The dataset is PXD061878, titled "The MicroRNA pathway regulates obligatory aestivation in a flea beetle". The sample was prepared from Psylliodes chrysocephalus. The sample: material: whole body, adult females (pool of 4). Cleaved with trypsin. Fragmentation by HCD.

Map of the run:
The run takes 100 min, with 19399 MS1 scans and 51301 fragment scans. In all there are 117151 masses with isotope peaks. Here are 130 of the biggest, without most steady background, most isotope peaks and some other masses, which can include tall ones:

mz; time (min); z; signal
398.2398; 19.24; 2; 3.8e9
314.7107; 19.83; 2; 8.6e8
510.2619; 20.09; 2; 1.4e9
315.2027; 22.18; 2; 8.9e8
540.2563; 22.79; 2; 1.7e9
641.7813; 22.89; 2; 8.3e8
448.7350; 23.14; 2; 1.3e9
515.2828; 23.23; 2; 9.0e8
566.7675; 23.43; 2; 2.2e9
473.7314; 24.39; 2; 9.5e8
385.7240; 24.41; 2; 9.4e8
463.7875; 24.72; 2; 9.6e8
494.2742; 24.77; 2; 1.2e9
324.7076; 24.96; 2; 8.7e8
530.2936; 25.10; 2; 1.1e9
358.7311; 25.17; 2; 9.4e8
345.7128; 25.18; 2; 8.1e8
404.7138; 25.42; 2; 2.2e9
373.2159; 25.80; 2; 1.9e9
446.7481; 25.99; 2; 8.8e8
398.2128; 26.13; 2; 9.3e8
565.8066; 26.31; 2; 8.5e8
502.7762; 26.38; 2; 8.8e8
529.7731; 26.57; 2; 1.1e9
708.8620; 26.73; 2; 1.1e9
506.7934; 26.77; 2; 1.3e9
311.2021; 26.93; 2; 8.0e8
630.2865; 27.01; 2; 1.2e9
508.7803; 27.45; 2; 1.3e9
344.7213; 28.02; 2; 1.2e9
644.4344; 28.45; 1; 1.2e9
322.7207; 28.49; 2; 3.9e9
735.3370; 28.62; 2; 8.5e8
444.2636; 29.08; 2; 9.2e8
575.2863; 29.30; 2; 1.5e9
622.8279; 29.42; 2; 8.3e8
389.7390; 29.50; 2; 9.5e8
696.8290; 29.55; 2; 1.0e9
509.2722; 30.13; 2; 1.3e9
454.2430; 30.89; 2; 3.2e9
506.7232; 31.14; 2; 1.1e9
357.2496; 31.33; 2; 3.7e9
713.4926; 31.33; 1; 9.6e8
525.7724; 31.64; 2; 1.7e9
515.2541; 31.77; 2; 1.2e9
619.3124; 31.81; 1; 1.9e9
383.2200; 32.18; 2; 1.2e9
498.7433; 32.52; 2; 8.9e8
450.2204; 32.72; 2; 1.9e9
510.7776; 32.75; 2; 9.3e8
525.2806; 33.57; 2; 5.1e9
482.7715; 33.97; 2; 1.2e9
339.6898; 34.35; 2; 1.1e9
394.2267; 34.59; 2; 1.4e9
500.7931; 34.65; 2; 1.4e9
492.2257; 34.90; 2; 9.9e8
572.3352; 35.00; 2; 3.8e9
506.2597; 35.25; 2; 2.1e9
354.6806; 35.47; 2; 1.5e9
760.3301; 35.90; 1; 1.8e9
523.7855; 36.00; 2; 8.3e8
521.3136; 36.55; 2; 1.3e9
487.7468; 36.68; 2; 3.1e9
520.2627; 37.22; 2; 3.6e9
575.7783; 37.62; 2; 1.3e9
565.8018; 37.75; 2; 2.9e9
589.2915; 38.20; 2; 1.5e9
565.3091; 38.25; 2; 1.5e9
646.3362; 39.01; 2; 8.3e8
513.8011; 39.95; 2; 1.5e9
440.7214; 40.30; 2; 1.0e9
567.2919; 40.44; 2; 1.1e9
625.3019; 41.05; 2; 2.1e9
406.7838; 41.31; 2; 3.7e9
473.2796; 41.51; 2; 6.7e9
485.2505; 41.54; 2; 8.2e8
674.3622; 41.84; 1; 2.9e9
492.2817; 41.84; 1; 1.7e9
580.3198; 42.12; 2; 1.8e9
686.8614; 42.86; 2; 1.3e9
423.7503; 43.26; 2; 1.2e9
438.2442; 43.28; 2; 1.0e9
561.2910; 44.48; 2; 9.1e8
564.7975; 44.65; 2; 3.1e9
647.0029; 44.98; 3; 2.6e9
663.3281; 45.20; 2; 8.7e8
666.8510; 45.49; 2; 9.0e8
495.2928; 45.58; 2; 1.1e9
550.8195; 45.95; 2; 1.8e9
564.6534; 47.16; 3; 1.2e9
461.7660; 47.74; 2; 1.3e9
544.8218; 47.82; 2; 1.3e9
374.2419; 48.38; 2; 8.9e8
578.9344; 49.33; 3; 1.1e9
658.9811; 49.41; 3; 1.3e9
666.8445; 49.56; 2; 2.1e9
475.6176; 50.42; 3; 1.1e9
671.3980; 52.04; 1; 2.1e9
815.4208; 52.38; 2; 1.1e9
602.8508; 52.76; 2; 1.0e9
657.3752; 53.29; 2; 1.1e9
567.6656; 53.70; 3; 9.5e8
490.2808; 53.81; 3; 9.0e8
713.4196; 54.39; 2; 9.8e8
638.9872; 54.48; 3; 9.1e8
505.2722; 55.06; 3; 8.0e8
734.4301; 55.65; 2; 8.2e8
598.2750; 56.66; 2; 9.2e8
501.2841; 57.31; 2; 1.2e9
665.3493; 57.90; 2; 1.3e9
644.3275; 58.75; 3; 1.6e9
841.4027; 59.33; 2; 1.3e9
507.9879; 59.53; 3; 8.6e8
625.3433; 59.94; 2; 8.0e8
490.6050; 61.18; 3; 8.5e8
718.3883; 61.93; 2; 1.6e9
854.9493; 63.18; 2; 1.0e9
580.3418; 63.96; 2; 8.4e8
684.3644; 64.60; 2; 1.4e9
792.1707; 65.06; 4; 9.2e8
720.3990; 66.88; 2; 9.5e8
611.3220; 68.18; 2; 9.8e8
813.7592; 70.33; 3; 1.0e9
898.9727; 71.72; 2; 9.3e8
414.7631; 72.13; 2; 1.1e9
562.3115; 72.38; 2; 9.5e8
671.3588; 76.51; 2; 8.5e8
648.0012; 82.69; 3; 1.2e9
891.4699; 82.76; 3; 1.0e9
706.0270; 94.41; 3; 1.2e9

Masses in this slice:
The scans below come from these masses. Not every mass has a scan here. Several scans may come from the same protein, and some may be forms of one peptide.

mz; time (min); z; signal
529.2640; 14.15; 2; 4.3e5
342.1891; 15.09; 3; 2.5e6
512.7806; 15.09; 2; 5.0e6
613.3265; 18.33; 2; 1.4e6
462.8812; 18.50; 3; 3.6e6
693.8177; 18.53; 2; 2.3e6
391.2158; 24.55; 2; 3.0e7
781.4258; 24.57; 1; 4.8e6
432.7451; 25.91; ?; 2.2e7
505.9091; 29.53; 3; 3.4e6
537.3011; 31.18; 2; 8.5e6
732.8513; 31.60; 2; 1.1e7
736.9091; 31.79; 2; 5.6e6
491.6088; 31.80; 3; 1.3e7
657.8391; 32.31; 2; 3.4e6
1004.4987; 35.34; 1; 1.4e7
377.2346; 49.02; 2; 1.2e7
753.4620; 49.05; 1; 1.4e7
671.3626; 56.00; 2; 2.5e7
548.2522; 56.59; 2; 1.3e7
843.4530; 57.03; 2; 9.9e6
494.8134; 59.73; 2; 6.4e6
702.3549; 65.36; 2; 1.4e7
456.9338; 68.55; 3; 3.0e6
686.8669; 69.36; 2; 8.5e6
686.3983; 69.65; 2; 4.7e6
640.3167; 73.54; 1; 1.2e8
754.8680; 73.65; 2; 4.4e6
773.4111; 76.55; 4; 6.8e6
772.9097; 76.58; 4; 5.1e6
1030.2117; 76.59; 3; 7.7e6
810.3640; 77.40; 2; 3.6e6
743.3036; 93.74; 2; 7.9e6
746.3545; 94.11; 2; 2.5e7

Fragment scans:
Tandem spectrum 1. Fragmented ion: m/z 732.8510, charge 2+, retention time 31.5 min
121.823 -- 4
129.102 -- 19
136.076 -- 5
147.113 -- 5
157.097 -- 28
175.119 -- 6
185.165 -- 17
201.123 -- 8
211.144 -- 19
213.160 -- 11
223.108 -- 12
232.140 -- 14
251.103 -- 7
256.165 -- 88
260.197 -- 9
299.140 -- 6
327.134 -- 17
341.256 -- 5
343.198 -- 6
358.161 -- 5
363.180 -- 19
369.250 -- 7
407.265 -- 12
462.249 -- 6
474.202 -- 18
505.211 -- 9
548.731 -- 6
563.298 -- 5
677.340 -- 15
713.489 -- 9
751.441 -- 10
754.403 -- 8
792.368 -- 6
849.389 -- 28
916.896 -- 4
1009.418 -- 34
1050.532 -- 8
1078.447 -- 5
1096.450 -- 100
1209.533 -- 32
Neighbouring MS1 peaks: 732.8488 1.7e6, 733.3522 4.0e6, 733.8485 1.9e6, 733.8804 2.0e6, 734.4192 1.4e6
Proposed peptide: GVVISC[Carbamidomethyl]GDNTVMGR [99%]
From: Sodium/potassium-transporting ATPase subunit alpha (PSYICH_LOCUS10938, A0A9P0GD64)
Ions assigned:
129.102 a2
157.097 b2
175.119 y1
185.165 internal VI-CO
201.123 internal IS
213.160 internal VI
232.140 y2
256.165 b3
341.256 a4
363.180 y3
369.250 b4
462.249 y4
505.211 y9²⁺
548.731 y10²⁺
563.298 y5
677.340 y6
792.368 y7
849.389 y8
1009.418 y9
1078.447 y10-H2O
1096.450 y10
1209.533 y11

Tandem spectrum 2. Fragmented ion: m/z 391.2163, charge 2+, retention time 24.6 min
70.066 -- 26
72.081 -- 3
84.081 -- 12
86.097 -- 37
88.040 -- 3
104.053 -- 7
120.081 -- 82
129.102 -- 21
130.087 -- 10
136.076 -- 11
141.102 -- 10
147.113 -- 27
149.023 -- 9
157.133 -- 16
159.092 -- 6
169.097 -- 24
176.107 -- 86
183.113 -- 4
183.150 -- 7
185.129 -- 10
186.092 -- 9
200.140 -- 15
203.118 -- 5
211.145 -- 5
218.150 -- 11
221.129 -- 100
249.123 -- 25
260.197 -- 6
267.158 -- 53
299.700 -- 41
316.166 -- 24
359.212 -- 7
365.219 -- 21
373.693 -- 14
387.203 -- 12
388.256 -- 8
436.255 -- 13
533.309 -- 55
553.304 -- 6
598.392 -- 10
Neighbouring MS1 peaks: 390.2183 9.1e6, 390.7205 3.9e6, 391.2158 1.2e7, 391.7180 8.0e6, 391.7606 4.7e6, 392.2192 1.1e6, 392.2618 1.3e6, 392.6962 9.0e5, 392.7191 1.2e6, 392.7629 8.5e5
Proposed peptide: FTPAFAK [99%]
From: CRAL-TRIO domain-containing protein (PSYICH_LOCUS7329, A0A9P0CSR6)
Ions assigned:
70.066 imm P
84.081 imm K-NH3
120.081 imm F
129.102 y1-H2O
130.087 y1-NH3
141.102 internal PA-CO
147.113 y1
169.097 internal PA
200.140 y2-H2O
218.150 y2
221.129 a2
249.123 b2
267.158 y5²⁺
316.166 internal PAF
365.219 y3
387.203 internal PAFA
436.255 y4
533.309 y5

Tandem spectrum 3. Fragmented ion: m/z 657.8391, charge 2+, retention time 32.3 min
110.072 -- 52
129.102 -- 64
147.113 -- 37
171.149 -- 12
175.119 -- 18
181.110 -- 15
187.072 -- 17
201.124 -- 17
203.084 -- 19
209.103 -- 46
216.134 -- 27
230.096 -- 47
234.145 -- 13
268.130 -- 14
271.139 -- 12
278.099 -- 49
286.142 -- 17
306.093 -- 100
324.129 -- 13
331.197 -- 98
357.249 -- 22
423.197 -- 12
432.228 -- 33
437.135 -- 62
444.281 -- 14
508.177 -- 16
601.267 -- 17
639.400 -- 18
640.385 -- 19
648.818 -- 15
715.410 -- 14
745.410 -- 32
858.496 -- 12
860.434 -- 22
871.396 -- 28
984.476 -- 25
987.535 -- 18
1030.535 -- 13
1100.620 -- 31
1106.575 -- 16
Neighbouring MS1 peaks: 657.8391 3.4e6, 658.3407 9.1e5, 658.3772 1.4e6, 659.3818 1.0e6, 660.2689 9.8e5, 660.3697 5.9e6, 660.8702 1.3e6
Proposed peptide: HADVYDGLLPSK [99%]
From: CRAL-TRIO domain-containing protein (PSYICH_LOCUS7329, A0A9P0CSR6)
Ions assigned:
110.072 imm H
129.102 y1-H2O
147.113 y1
181.110 a2
209.103 b2
216.134 y2-H2O
234.145 y2
286.142 internal ADV
324.129 b3
331.197 y3
423.197 b4
444.281 y4
871.396 b8
984.476 b9
1106.575 y10

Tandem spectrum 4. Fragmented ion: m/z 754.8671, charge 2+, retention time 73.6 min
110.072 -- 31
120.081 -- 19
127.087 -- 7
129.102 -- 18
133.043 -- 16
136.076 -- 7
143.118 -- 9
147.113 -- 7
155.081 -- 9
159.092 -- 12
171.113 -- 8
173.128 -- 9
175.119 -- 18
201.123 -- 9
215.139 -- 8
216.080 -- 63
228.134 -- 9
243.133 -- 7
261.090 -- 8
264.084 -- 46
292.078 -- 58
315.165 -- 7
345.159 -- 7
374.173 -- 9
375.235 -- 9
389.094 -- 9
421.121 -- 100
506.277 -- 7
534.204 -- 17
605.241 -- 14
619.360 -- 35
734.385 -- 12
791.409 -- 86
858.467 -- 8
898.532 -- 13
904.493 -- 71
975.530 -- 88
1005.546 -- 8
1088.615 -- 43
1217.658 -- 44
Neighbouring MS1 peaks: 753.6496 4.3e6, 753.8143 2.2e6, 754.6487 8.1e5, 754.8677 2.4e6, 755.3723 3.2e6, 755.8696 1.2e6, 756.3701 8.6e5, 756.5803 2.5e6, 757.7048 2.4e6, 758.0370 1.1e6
Proposed peptide: C[Carbamidomethyl]MELALGDIMSIR [99%]
From: Sodium/potassium-transporting ATPase subunit alpha (PSYICH_LOCUS10938, A0A9P0GD64)
Ions assigned:
133.043 a1
143.118 internal LG-CO
171.113 internal LG
173.128 internal SI-CO
175.119 y1
201.123 internal SI
215.139 internal EL-CO
243.133 internal EL
261.090 internal ME
264.084 a2
292.078 b2
374.173 internal MEL
375.235 y3
421.121 b3
506.277 y4
534.204 b4
605.241 b5
619.360 y5
734.385 y6
791.409 y7
904.493 y8
975.530 y9
1088.615 y10
1217.658 y11

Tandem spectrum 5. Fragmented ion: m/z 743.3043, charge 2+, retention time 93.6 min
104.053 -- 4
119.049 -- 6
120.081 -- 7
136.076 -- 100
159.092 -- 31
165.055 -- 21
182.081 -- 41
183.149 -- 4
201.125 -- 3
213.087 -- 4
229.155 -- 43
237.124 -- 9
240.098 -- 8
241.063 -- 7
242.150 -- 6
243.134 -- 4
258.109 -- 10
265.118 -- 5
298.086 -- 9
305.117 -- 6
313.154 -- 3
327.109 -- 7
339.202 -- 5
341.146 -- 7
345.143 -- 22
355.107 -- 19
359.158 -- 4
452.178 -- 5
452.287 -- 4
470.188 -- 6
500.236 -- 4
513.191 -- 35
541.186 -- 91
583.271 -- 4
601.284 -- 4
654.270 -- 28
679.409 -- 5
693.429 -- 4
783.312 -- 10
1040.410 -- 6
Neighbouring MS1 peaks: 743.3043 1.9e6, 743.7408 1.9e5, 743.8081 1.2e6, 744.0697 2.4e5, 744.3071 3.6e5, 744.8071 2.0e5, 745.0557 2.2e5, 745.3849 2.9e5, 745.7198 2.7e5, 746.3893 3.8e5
Proposed peptide: C[Pyro-carbamidomethyl]PGGWLEQETYY [75%]
From: Sodium/potassium-transporting ATPase subunit alpha (PSYICH_LOCUS10938, A0A9P0GD64), if the peptide is right
Ions assigned:
136.076 imm Y
159.092 imm W
182.081 y1
237.124 internal TY-CO
240.098 internal EQ-H2O
241.063 b2
243.134 internal LE
258.109 internal EQ
265.118 internal TY
298.086 b3
327.109 a4
341.146 internal QET-H2O
345.143 y2
355.107 b4
359.158 internal QET
500.236 internal LEQE
513.191 a5
541.186 b5
654.270 b6
783.312 b7
1040.410 b9

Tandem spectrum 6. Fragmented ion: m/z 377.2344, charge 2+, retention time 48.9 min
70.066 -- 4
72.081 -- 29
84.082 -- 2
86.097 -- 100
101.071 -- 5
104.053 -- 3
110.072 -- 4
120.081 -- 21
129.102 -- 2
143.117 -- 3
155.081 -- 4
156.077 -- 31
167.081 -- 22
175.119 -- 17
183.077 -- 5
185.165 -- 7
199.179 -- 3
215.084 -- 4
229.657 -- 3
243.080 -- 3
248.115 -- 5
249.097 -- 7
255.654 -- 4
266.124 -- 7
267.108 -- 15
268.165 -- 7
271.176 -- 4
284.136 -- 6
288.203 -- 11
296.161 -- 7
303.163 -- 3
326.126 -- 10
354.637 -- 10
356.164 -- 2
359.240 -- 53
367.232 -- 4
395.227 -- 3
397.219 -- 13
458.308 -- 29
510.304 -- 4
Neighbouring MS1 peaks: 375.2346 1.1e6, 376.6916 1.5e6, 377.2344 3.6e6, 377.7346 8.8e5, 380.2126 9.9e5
Proposed peptide: [Gln->pyro-Glu]-QAIVALR [98%]
From: CRAL-TRIO domain-containing protein (PSYICH_LOCUS7329, A0A9P0CSR6)
Ions assigned:
72.081 imm V
86.097 imm L/I
101.071 imm Q
155.081 a2
175.119 y1
183.077 b2
229.657 y4²⁺
268.165 a3
271.176 y2-NH3
288.203 y2
296.161 b3
359.240 y3
367.232 a4
395.227 b4
458.308 y4

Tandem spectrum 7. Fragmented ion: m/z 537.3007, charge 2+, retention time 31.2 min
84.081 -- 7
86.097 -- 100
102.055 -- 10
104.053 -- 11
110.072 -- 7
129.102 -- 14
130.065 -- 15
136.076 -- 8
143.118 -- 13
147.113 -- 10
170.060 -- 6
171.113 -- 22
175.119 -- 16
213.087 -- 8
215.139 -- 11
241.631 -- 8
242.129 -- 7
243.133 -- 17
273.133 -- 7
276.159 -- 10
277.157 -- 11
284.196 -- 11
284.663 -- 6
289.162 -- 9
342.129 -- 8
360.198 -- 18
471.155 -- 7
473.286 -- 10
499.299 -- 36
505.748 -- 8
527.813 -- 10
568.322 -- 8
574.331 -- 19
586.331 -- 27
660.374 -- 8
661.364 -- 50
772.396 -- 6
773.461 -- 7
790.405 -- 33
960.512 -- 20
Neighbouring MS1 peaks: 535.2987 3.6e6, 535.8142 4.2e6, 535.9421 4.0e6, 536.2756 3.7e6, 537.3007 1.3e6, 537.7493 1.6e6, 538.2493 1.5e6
Proposed peptide: LGLESTLGQR [99%]
From: Aminopeptidase (PSYICH_LOCUS13105, A0A9P0D703)
Ions assigned:
86.097 imm L/I
102.055 imm E
143.118 a2
171.113 b2
175.119 y1
215.139 internal TL
243.133 internal LE
284.196 b3
360.198 y3
473.286 y4
574.331 y5
661.364 y6
772.396 y7-H2O
790.405 y7
960.512 y9

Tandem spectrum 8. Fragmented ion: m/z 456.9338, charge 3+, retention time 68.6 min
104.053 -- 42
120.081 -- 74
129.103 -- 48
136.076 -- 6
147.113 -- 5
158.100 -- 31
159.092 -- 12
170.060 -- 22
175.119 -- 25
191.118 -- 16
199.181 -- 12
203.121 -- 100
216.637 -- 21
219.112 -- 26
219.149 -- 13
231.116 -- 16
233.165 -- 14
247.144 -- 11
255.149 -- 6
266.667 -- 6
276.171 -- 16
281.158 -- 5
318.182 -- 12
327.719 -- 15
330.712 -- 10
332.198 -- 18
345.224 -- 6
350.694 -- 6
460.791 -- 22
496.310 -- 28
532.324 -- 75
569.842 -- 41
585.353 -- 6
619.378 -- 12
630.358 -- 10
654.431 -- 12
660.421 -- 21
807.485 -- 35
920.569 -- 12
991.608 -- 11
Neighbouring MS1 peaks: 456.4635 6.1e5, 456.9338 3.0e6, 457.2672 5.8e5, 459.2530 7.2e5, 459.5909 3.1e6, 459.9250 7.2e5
Proposed peptide: MVFALFKPFLR [99%]
From: CRAL-TRIO domain-containing protein (PSYICH_LOCUS7329, A0A9P0CSR6)
Ions assigned:
104.053 imm M
120.081 imm F
175.119 y1
191.118 internal FA-CO
203.121 a2
219.112 internal FA
219.149 internal VF-CO
231.116 b2
247.144 internal VF
266.667 y4²⁺
276.171 internal FK
318.182 internal VFA
330.712 y5²⁺
332.198 internal FAL
460.791 y7²⁺
496.310 y8²⁺
532.324 y4
569.842 y9²⁺
619.378 y10²⁺
660.421 y5
807.485 y6
920.569 y7
991.608 y8

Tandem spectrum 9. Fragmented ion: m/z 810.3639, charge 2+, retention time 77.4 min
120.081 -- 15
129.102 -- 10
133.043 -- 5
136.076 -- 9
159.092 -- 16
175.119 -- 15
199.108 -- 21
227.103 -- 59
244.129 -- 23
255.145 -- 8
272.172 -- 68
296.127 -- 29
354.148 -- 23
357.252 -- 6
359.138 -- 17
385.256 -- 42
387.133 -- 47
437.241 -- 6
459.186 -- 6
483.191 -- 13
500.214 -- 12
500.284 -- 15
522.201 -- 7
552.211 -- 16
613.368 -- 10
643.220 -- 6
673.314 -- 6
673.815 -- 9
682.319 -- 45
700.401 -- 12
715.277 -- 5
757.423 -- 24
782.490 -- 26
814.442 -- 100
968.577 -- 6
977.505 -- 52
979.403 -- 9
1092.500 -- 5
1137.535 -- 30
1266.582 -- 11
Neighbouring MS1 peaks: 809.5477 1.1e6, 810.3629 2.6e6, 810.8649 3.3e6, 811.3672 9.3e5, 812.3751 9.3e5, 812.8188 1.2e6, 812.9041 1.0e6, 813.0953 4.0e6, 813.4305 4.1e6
Proposed peptide: C[Pyro-carbamidomethyl]LPEC[Carbamidomethyl]YGGSLDLPR [75%]
From: CRAL-TRIO domain-containing protein (PSYICH_LOCUS7329, A0A9P0CSR6), if the peptide is right
Ions assigned:
133.043 imm C(cam)
136.076 imm Y
175.119 y1
199.108 internal PE-CO
227.103 internal PE
255.145 y2-NH3
272.172 y2
354.148 b3
385.256 y3
387.133 internal PEC[Carbamidomethyl]
483.191 b4
500.214 internal LPEC[Carbamidomethyl]
500.284 y4
613.368 y5
643.220 b5
673.314 y12-H2O²⁺
673.815 y12-H2O²⁺ 13C
682.319 y12²⁺
700.401 y6
757.423 y7
814.442 y8
977.505 y9
1137.535 y10
1266.582 y11

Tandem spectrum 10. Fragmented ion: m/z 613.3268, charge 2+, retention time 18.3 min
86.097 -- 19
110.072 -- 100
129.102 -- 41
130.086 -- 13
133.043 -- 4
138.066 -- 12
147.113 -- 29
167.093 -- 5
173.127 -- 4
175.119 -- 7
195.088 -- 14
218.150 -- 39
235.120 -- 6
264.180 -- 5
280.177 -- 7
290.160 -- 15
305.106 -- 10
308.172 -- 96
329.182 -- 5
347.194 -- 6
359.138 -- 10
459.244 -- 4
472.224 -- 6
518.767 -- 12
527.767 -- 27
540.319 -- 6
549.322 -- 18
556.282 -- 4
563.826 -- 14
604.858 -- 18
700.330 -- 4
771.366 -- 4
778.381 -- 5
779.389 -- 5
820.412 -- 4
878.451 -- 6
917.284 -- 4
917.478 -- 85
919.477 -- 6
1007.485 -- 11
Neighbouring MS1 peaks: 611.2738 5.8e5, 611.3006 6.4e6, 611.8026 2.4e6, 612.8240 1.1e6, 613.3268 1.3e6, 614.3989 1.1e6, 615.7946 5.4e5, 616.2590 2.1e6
Proposed peptide: LGHPTC[Carbamidomethyl]IVEAK picked at isotope +1 [99%]
From: Aminopeptidase (PSYICH_LOCUS13105, A0A9P0D703)
Ions assigned:
86.097 imm L/I
110.072 imm H
129.102 y1-H2O
130.086 y1-NH3
133.043 imm C(cam)
147.113 y1
167.093 internal GH-CO
195.088 internal GH
218.150 y2
235.120 internal HP
280.177 y5²⁺
290.160 b3-H2O
308.172 b3
329.182 y3-H2O
347.194 y3
359.138 internal PTC[Carbamidomethyl]
459.244 y8²⁺
472.224 internal PTC[Carbamidomethyl]I
518.767 y9-H2O²⁺
527.767 y9²⁺
556.282 y10²⁺
700.330 internal PTC[Carbamidomethyl]IVE
779.389 b7
820.412 y7
878.451 b8
917.478 y8
1007.485 b9

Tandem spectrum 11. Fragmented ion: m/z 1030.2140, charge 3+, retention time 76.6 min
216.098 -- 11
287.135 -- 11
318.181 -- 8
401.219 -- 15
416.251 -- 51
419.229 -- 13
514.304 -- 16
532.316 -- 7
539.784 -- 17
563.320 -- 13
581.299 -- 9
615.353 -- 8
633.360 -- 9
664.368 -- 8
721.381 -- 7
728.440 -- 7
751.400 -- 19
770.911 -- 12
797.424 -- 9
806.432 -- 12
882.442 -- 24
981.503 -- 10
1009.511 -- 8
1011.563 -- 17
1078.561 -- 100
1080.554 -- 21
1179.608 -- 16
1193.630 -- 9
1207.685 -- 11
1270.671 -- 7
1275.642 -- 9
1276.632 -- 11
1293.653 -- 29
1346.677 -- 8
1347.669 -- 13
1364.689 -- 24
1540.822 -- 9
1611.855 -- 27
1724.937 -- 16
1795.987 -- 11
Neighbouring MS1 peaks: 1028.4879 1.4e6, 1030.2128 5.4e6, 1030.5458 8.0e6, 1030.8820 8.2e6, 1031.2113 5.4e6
Proposed peptide: AVFTLTLQHPVGFEAIANTPVMSTFPTAK [99%]
From: Aminopeptidase (PSYICH_LOCUS13105, A0A9P0D703)
Ions assigned:
216.098 internal NT
287.135 internal ANT
318.181 b3
401.219 b4-H2O
416.251 y4
419.229 b4
514.304 b5-H2O
532.316 b5
539.784 y10²⁺
563.320 y5
581.299 y11-H2O²⁺
615.353 b6-H2O
633.360 b6
664.368 y6
728.440 b7-H2O
751.400 y7
770.911 b14²⁺
797.424 b15-H2O²⁺
806.432 b15²⁺
882.442 y8
981.503 y9
1011.563 b9
1078.561 y10
1179.608 y11
1207.685 b11
1275.642 y12-H2O
1276.632 y12-NH3
1293.653 y12
1346.677 y13-H2O
1347.669 y13-NH3
1364.689 y13
1540.822 b14
1611.855 b15
1724.937 b16
1795.987 b17

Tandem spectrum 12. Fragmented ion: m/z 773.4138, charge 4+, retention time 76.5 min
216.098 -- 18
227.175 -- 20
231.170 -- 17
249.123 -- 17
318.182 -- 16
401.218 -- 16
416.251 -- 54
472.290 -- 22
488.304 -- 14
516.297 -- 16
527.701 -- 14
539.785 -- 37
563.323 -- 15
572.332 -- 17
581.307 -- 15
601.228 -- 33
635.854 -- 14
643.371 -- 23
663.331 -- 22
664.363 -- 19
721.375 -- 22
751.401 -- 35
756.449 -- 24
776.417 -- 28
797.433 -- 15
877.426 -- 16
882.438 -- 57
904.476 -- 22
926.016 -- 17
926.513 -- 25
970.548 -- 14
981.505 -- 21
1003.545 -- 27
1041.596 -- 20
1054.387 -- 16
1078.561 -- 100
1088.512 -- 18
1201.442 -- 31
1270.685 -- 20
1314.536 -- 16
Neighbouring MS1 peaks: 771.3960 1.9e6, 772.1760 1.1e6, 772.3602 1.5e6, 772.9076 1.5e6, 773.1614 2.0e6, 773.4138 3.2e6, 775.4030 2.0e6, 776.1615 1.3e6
Proposed peptide: AVFTLTLQHPVGFEAIANTPVMSTFPTAK picked at isotope +2 [90%]
From: Aminopeptidase (PSYICH_LOCUS13105, A0A9P0D703)
Ions assigned:
216.098 internal NT
249.123 internal FT
318.182 b3
401.218 b4-H2O
416.251 y4
539.785 y10²⁺
563.323 y5
581.307 y11-H2O²⁺
664.363 y6
751.401 y7
797.433 b15-H2O²⁺
882.438 y8
981.505 y9
1078.561 y10

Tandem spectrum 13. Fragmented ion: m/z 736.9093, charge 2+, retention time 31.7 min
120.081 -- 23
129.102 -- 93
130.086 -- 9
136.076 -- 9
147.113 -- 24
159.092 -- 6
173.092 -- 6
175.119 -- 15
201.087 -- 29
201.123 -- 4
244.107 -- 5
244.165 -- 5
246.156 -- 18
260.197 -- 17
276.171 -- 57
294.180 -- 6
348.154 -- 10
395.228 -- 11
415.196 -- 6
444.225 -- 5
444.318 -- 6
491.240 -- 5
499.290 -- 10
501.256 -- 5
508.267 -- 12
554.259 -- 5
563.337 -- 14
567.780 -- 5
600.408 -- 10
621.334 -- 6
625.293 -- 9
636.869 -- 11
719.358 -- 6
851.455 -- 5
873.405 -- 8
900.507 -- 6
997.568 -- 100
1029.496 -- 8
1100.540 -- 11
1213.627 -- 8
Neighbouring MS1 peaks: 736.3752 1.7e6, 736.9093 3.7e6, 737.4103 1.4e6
Proposed peptide: AEFKPGQDGVAILK [99%]
From: Sodium/potassium-transporting ATPase subunit alpha (PSYICH_LOCUS10938, A0A9P0GD64)
Ions assigned:
120.081 imm F
129.102 y1-H2O
130.086 y1-NH3
147.113 y1
173.092 a2
201.087 b2
260.197 y2
276.171 internal FK
348.154 b3
444.318 y4
499.290 y10²⁺
554.259 internal PGQDGV
563.337 y11²⁺
600.408 y6
636.869 y12²⁺
873.405 b8
900.507 y9
997.568 y10
1029.496 b10
1100.540 b11
1213.627 b12

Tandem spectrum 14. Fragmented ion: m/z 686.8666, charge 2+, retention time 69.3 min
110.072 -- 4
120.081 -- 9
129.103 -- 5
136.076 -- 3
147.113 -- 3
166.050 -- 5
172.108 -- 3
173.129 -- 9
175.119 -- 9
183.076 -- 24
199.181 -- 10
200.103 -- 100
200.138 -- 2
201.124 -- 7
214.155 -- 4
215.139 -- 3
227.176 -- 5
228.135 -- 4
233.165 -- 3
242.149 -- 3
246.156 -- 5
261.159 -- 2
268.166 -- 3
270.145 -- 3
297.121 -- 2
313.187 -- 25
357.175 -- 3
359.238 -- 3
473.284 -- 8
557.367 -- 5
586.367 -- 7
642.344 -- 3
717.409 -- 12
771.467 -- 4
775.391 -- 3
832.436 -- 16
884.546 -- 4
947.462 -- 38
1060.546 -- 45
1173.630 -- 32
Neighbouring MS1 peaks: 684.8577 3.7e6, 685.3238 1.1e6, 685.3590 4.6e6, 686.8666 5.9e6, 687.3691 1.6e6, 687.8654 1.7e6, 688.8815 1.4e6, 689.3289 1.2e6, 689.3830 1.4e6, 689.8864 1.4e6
Proposed peptide: AQILDDMLNLAR [99%]
From: Aminopeptidase (PSYICH_LOCUS13105, A0A9P0D703)
Ions assigned:
172.108 a2
175.119 y1
183.076 b2-NH3
199.181 internal IL-CO
200.103 b2
200.138 internal LN-CO
214.155 internal QI-CO
227.176 internal IL
228.135 internal LN
242.149 internal QI
246.156 y2
313.187 b3
359.238 y3
473.284 y4
586.367 y5
642.344 y11-H2O²⁺
717.409 y6
832.436 y7
947.462 y8
1060.546 y9
1173.630 y10

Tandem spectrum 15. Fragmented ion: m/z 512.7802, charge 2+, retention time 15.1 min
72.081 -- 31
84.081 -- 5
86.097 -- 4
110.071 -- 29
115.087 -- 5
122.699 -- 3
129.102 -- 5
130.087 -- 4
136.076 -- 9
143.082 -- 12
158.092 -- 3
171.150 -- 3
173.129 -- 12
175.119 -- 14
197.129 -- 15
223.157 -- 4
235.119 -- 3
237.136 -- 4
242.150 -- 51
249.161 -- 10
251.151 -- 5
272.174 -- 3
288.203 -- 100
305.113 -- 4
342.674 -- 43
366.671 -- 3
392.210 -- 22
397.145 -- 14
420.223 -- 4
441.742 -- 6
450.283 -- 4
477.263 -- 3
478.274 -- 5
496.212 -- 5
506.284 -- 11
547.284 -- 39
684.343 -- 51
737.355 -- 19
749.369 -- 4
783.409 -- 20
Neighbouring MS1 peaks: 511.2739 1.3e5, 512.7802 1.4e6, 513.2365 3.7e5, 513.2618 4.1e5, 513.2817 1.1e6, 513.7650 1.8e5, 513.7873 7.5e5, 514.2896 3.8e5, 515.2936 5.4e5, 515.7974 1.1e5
Proposed peptide: AAVVHGSDLR [99%]
From: Sodium/potassium-transporting ATPase subunit alpha (PSYICH_LOCUS10938, A0A9P0GD64)
Ions assigned:
72.081 imm V
86.097 imm L/I
110.071 imm H
115.087 a2
143.082 b2
158.092 y1-NH3
175.119 y1
237.136 internal VH
242.150 b3
288.203 y2
342.674 y6²⁺
392.210 y7²⁺
397.145 internal HGSD
441.742 y8²⁺
450.283 a5
477.263 y9²⁺
478.274 b5
547.284 y5
684.343 y6
737.355 b8
783.409 y7

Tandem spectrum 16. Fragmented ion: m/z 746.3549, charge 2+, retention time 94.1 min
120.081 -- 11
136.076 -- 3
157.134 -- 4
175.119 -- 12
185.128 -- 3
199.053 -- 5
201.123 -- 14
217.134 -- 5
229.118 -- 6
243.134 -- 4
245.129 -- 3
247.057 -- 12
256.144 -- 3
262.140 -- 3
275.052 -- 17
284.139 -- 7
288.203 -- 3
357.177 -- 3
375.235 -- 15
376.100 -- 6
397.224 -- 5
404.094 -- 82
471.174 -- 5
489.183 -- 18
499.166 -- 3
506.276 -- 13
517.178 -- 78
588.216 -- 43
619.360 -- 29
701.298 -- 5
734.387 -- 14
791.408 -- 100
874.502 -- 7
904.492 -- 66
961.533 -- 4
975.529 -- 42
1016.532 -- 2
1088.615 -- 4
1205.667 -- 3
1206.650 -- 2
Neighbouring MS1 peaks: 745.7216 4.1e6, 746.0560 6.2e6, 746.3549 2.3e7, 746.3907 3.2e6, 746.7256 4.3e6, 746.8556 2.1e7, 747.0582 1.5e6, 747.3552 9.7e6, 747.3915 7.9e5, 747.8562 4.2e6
Relative to scan 4, this peptide measures about 17.02 Da lighter. The peaks in common include scan 4's y3, y4, y5, y6, y7, y8, y9 and y10. Shifted by that mass: scan 4's b2 to 275.052, b3 to 404.094, b4 to 517.178, b5 to 588.216.
Proposed peptide: C[Pyro-carbamidomethyl]MELALGDIMSIR [75%]
From: Sodium/potassium-transporting ATPase subunit alpha (PSYICH_LOCUS10938, A0A9P0GD64), if the peptide is right
Ions assigned:
157.134 internal LA-CO
175.119 y1
185.128 internal LA
201.123 internal SI
229.118 internal DI
243.134 internal EL
247.057 a2
275.052 b2
288.203 y2
357.177 internal ALGD
375.235 y3
376.100 a3
404.094 b3
489.183 a4
499.166 b4-H2O
506.276 y4
517.178 b4
588.216 b5
619.360 y5
701.298 b6
734.387 y6
791.408 y7
904.492 y8
975.529 y9
1088.615 y10

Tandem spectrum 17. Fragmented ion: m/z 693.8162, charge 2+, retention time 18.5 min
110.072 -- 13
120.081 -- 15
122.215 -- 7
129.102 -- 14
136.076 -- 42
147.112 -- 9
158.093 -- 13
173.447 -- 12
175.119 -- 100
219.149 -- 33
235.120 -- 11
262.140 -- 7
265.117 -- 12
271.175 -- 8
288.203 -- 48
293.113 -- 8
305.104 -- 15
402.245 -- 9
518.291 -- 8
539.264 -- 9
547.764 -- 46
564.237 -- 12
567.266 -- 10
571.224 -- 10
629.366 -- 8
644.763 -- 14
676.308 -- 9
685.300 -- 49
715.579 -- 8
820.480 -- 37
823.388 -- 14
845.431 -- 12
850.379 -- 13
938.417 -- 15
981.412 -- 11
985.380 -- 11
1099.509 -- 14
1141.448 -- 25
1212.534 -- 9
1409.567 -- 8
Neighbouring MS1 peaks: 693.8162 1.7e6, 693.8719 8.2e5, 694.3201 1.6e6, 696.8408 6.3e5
Proposed peptide: YERDEYENLR [99%]
From: Large ribosomal subunit protein uL16 (PSYICH_LOCUS15058, A0A9P0GMD6)
Ions assigned:
136.076 imm Y
158.093 y1-NH3
175.119 y1
265.117 a2
271.175 y2-NH3
288.203 y2
293.113 b2
402.245 y3
547.764 y8²⁺
564.237 b4
685.300 precursor-NH3²⁺
823.388 y6
938.417 y7
985.380 b7

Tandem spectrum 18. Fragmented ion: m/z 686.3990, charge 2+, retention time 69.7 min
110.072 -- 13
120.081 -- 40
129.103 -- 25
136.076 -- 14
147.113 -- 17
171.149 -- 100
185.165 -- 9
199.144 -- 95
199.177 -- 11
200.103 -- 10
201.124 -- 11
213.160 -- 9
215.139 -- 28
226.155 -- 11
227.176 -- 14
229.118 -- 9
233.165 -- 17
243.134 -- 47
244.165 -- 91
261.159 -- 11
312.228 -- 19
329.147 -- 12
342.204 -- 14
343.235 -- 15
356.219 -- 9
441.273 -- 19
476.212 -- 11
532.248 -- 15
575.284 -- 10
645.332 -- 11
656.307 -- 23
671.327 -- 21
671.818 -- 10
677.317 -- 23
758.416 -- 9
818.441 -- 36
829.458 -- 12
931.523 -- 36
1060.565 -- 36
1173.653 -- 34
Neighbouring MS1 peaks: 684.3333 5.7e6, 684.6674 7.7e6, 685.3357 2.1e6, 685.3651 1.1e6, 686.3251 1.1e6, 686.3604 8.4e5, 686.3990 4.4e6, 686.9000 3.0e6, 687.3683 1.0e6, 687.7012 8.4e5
Proposed peptide: VVIELFNDVVPK [99%]
From: PPIase cyclophilin-type domain-containing protein (PSYICH_LOCUS12372, A0A9P0CYC7)
Ions assigned:
120.081 imm F
129.103 y1-H2O
147.113 y1
171.149 a2
185.165 internal VI-CO
199.144 b2
213.160 internal VI
215.139 internal IE-CO
226.155 y2-H2O
233.165 internal LF-CO
243.134 internal IE
244.165 y2
261.159 internal LF
312.228 b3
329.147 internal NDV
342.204 internal VIE
343.235 y3
356.219 internal IEL
441.273 b4
476.212 internal FNDV
818.441 y7
931.523 y8
1060.565 y9
1173.653 y10

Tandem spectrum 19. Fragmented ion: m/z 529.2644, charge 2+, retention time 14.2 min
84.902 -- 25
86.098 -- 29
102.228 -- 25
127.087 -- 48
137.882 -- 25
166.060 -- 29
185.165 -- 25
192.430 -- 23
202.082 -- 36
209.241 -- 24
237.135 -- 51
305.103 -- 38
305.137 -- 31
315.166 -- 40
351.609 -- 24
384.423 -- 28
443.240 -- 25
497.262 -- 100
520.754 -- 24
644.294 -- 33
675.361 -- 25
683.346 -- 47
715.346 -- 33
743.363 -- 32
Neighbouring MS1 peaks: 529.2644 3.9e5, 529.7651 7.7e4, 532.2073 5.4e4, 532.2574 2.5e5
Proposed peptide: NSIVHQGM[Oxidation]R [90%]
From: Sodium/potassium-transporting ATPase subunit alpha (PSYICH_LOCUS10938, A0A9P0GD64)
Ions assigned:
86.098 imm L/I
202.082 b2
315.166 b3
443.240 y4-CH4SO
497.262 precursor-CH4SO²⁺
520.754 precursor-NH3²⁺
644.294 y5
743.363 y6

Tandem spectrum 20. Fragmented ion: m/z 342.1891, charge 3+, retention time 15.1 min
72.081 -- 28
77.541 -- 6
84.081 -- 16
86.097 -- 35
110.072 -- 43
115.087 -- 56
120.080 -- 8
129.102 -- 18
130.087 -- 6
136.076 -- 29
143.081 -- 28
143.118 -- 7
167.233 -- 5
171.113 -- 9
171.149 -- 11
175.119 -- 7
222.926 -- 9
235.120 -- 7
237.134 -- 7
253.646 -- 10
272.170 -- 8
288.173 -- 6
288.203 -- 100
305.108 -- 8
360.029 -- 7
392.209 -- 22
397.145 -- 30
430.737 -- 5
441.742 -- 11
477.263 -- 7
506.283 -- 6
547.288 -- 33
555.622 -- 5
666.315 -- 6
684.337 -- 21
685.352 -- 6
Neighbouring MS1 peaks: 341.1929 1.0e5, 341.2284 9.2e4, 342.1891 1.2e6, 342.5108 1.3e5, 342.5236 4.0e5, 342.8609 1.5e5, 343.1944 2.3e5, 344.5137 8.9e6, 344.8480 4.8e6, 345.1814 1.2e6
The same neutral mass as scan 15, in a different charge state and at about the same time. Shared peaks include scan 15's b2, y1, y2, y5, y6, y7²⁺, y8²⁺ and y9²⁺.
Proposed peptide: AAVVHGSDLR [99%]
From: Sodium/potassium-transporting ATPase subunit alpha (PSYICH_LOCUS10938, A0A9P0GD64)
Ions assigned:
72.081 imm V
86.097 imm L/I
110.072 imm H
115.087 a2
143.081 b2
143.118 internal AV-CO
171.113 internal AV
175.119 y1
237.134 internal VH
288.203 y2
392.209 y7²⁺
397.145 internal HGSD
441.742 y8²⁺
477.263 y9²⁺
547.288 y5
684.337 y6

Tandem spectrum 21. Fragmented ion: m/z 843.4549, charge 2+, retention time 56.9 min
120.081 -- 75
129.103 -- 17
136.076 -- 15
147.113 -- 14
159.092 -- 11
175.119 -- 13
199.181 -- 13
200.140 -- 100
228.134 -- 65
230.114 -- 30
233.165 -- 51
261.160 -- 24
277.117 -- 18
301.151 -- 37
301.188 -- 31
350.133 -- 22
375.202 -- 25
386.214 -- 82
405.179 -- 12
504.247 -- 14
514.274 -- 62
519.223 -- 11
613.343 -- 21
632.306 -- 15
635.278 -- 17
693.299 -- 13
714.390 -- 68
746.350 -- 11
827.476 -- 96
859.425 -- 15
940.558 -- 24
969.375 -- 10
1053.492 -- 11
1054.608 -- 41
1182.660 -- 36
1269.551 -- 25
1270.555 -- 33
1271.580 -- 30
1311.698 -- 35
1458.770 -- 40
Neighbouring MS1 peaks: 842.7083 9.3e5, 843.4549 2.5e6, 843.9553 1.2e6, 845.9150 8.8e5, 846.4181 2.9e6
Proposed peptide: NIFEQNILTVQPNR [99%]
From: CRAL-TRIO domain-containing protein (PSYICH_LOCUS7329, A0A9P0CSR6)
Ions assigned:
120.081 imm F
175.119 y1
200.140 a2
228.134 b2
233.165 internal IF-CO
261.160 internal IF
277.117 internal FE
375.202 b3
386.214 y3
405.179 internal FEQ
504.247 b4
514.274 y4
519.223 internal FEQN
613.343 y5
632.306 b5
714.390 y6
746.350 b6
827.476 y7
859.425 b7
940.558 y8
1054.608 y9
1182.660 y10
1311.698 y11
1458.770 y12

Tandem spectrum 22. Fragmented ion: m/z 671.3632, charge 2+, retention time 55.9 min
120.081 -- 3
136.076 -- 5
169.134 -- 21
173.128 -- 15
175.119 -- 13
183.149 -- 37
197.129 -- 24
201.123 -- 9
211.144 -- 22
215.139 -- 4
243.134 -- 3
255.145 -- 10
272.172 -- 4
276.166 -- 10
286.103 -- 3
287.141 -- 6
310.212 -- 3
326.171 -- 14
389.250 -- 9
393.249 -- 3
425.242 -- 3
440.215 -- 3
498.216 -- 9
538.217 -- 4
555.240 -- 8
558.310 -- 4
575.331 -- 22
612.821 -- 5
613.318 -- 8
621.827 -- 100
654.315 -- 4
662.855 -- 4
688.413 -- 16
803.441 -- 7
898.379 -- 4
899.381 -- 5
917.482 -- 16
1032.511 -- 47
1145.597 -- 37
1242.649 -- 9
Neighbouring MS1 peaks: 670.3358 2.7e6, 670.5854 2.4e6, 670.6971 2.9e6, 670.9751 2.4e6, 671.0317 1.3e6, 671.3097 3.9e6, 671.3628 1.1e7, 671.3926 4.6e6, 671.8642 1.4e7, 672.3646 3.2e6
Proposed peptide: VPLDNDIWLTR [99%]
From: CRAL-TRIO domain-containing protein (PSYICH_LOCUS7329, A0A9P0CSR6)
Ions assigned:
169.134 a2
175.119 y1
183.149 internal PL-CO
197.129 b2
211.144 internal PL
215.139 internal LT
276.166 y2
310.212 b3
326.171 internal PLD
389.250 y3
425.242 b4
440.215 internal PLDN
555.240 internal PLDND
575.331 y4
612.821 y10-H2O²⁺
613.318 y10-NH3²⁺
621.827 y10²⁺
654.315 b6
662.855 precursor-NH3²⁺
688.413 y5
803.441 y6
917.482 y7
1032.511 y8
1145.597 y9
1242.649 y10

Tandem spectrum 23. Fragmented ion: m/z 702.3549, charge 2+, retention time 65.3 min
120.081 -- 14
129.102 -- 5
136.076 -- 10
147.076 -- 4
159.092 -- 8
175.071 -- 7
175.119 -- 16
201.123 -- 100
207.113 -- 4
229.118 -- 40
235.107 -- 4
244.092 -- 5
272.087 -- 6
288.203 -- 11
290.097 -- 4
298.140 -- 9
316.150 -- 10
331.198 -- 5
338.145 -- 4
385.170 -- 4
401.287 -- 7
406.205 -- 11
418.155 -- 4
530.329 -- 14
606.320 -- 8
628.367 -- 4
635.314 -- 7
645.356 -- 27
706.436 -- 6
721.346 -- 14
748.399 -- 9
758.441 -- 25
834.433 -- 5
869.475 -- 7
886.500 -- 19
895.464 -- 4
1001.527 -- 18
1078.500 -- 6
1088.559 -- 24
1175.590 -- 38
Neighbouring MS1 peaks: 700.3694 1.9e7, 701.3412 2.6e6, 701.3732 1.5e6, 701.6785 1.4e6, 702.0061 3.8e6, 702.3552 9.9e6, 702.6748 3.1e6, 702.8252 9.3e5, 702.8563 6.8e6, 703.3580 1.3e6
Proposed peptide: DLSSDQLDEILR [99%]
From: Sodium/potassium-transporting ATPase subunit alpha (PSYICH_LOCUS10938, A0A9P0GD64)
Ions assigned:
147.076 internal SS-CO
175.071 internal SS
175.119 y1
201.123 a2
229.118 b2
244.092 internal DQ
272.087 internal SSD-H2O
288.203 y2
290.097 internal SSD
298.140 b3-H2O
316.150 b3
385.170 b4-H2O
401.287 y3
418.155 internal SSDQ
530.329 y4
645.356 y5
758.441 y6
869.475 y7-NH3
886.500 y7
1001.527 y8
1088.559 y9
1175.590 y10
Probable co-eluting peptide: EHAPSIIFMDEIDSIGSSR (3+), giving b3 338.145, y4 406.205, y6 606.320, b6 635.314, y7 721.346, b7 748.399, y8 834.433, b8 895.464, y10 1078.500

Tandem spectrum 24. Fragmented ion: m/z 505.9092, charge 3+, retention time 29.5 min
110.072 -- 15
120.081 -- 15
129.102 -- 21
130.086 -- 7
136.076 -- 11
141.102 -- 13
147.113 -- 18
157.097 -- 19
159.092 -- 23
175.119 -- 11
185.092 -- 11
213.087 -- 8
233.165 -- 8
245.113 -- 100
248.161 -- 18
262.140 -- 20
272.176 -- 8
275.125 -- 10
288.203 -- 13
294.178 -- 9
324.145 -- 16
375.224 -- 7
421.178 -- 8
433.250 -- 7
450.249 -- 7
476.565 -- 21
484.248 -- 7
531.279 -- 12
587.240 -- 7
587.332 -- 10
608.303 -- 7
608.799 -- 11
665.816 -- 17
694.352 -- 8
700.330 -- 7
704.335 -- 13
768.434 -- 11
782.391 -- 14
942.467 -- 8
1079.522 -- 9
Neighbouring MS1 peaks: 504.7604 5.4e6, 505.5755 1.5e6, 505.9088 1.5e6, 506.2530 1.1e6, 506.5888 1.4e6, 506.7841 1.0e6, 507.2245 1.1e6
Proposed peptide: SPDFTHENPLETK picked at isotope +1 [99%]
From: Sodium/potassium-transporting ATPase subunit alpha (PSYICH_LOCUS10938, A0A9P0GD64)
Ions assigned:
110.072 imm H
120.081 imm F
129.102 y1-H2O
130.086 y1-NH3
147.113 y1
157.097 a2
185.092 b2
248.161 y2
476.565 y12³⁺
484.248 y8²⁺
608.303 y10²⁺
608.799 y10²⁺ 13C
665.816 y11²⁺

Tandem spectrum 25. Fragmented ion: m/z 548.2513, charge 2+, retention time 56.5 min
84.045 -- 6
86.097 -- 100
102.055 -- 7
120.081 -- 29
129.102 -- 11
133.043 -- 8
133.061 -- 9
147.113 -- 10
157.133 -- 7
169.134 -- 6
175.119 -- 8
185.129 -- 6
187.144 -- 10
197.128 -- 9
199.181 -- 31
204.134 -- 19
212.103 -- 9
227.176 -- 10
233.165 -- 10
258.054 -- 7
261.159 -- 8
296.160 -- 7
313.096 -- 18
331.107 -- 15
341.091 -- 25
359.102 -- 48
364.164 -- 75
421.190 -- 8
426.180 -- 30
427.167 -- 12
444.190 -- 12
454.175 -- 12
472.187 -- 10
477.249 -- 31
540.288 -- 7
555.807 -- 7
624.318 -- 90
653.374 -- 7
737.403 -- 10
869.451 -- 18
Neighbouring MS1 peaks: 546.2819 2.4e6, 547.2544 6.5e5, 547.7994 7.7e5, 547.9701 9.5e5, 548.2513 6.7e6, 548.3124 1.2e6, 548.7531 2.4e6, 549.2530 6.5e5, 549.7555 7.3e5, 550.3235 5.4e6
Proposed peptide: C[Carbamidomethyl]N[Ammonia-loss]TIFIC[Carbamidomethyl]GK [75%]
From: Sodium/potassium-transporting ATPase subunit alpha (PSYICH_LOCUS10938, A0A9P0GD64), if the peptide is right
Ions assigned:
86.097 imm L/I
120.081 imm F
129.102 y1-H2O
133.043 a1
147.113 y1
204.134 y2
233.165 internal IF-CO
258.054 b2
261.159 internal IF
331.107 a3
341.091 b3-H2O
359.102 b3
364.164 y3
421.190 internal FIC[Carbamidomethyl]
444.190 a4
454.175 b4-H2O
472.187 b4
477.249 y4
624.318 y5
737.403 y6

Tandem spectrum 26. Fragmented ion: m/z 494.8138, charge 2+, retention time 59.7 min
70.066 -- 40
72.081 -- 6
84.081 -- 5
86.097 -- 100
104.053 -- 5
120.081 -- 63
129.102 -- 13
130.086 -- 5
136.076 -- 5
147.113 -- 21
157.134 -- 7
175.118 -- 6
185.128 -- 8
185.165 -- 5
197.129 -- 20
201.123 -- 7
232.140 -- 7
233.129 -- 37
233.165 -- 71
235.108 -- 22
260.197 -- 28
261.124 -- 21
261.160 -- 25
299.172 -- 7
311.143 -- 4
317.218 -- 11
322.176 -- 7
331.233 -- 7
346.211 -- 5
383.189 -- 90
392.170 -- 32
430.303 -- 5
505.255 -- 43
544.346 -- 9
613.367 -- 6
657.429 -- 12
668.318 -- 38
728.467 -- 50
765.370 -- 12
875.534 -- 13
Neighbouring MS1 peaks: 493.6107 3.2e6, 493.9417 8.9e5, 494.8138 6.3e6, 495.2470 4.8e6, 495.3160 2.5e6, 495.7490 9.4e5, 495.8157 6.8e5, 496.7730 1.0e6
Proposed peptide: LFALNIGLK [99%]
From: PNK FHA domain-containing protein (PSYICH_LOCUS14548, A0A9P0GK61)
Ions assigned:
84.081 imm K-NH3
86.097 imm L/I
120.081 imm F
129.102 y1-H2O
130.086 y1-NH3
147.113 y1
157.134 internal AL-CO
185.128 internal AL
233.165 a2
260.197 y2
261.160 b2
299.172 internal ALN
317.218 y3
430.303 y4
544.346 y5
657.429 y6
728.467 y7
875.534 y8

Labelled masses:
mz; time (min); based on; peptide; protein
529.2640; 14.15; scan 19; NSIVHQGM[Oxidation]R; Sodium/potassium-transporting ATPase subunit alpha (A0A9P0GD64)
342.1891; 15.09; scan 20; AAVVHGSDLR; Sodium/potassium-transporting ATPase subunit alpha (A0A9P0GD64)
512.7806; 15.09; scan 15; AAVVHGSDLR; Sodium/potassium-transporting ATPase subunit alpha (A0A9P0GD64)
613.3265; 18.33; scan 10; LGHPTC[Carbamidomethyl]IVEAK picked at isotope +1; Aminopeptidase (A0A9P0D703)
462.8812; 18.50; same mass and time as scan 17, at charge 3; YERDEYENLR; Large ribosomal subunit protein uL16 (A0A9P0GMD6)
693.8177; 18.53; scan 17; YERDEYENLR; Large ribosomal subunit protein uL16 (A0A9P0GMD6)
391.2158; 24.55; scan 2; FTPAFAK; CRAL-TRIO domain-containing protein (A0A9P0CSR6)
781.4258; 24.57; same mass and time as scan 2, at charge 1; FTPAFAK; CRAL-TRIO domain-containing protein (A0A9P0CSR6)
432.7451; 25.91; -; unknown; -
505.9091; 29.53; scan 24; SPDFTHENPLETK picked at isotope +1; Sodium/potassium-transporting ATPase subunit alpha (A0A9P0GD64)
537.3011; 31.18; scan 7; LGLESTLGQR; Aminopeptidase (A0A9P0D703)
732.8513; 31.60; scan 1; GVVISC[Carbamidomethyl]GDNTVMGR; Sodium/potassium-transporting ATPase subunit alpha (A0A9P0GD64)
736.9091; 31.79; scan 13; AEFKPGQDGVAILK; Sodium/potassium-transporting ATPase subunit alpha (A0A9P0GD64)
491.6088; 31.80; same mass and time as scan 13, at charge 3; AEFKPGQDGVAILK; Sodium/potassium-transporting ATPase subunit alpha (A0A9P0GD64)
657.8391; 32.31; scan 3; HADVYDGLLPSK; CRAL-TRIO domain-containing protein (A0A9P0CSR6)
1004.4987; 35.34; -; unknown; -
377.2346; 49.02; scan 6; [Gln->pyro-Glu]-QAIVALR; CRAL-TRIO domain-containing protein (A0A9P0CSR6)
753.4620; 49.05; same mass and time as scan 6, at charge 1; [Gln->pyro-Glu]-QAIVALR; CRAL-TRIO domain-containing protein (A0A9P0CSR6)
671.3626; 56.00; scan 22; VPLDNDIWLTR; CRAL-TRIO domain-containing protein (A0A9P0CSR6)
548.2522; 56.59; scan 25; C[Carbamidomethyl]N[Ammonia-loss]TIFIC[Carbamidomethyl]GK (uncertain); Sodium/potassium-transporting ATPase subunit alpha (A0A9P0GD64), if the peptide is right
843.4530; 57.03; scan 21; NIFEQNILTVQPNR; CRAL-TRIO domain-containing protein (A0A9P0CSR6)
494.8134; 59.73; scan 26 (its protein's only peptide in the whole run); LFALNIGLK; PNK FHA domain-containing protein (A0A9P0GK61) (rests on one peptide)
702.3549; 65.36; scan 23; DLSSDQLDEILR; Sodium/potassium-transporting ATPase subunit alpha (A0A9P0GD64)
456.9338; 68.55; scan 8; MVFALFKPFLR; CRAL-TRIO domain-containing protein (A0A9P0CSR6)
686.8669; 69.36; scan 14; AQILDDMLNLAR; Aminopeptidase (A0A9P0D703)
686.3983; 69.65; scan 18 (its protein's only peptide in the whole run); VVIELFNDVVPK; PPIase cyclophilin-type domain-containing protein (A0A9P0CYC7) (rests on one peptide)
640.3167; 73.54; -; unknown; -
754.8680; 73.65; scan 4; C[Carbamidomethyl]MELALGDIMSIR; Sodium/potassium-transporting ATPase subunit alpha (A0A9P0GD64)
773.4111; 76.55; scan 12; AVFTLTLQHPVGFEAIANTPVMSTFPTAK picked at isotope +2; Aminopeptidase (A0A9P0D703)
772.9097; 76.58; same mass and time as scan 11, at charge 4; AVFTLTLQHPVGFEAIANTPVMSTFPTAK; Aminopeptidase (A0A9P0D703)
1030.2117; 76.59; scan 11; AVFTLTLQHPVGFEAIANTPVMSTFPTAK; Aminopeptidase (A0A9P0D703)
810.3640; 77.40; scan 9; C[Pyro-carbamidomethyl]LPEC[Carbamidomethyl]YGGSLDLPR (uncertain); CRAL-TRIO domain-containing protein (A0A9P0CSR6), if the peptide is right
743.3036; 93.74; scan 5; C[Pyro-carbamidomethyl]PGGWLEQETYY (uncertain); Sodium/potassium-transporting ATPase subunit alpha (A0A9P0GD64), if the peptide is right
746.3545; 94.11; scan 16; C[Pyro-carbamidomethyl]MELALGDIMSIR (uncertain); Sodium/potassium-transporting ATPase subunit alpha (A0A9P0GD64), if the peptide is right

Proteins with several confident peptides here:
- Scans 1, 4, 13, 15, 19, 20, 23 and 24: 7 peptides of Sodium/potassium-transporting ATPase subunit alpha (PSYICH_LOCUS10938, A0A9P0GD64). These scans cover residues 248-260, 276-289, 451-464, 479-491, 682-703 and 962-970 of its 1043 residues. Scans 5, 16 and 25 may belong here too.
- Scans 2, 3, 6, 8, 21 and 22: 6 peptides of CRAL-TRIO domain-containing protein (PSYICH_LOCUS7329, A0A9P0CSR6). These scans cover residues 80-86, 97-107, 133-144, 147-160, 225-231 and 259-269 of its 338 residues. Scan 9 may belong here too.
- Scans 7, 10, 11, 12 and 14: 4 peptides of Aminopeptidase (PSYICH_LOCUS13105, A0A9P0D703). These scans cover residues 186-214, 608-619, 658-667 and 709-719 of its 930 residues.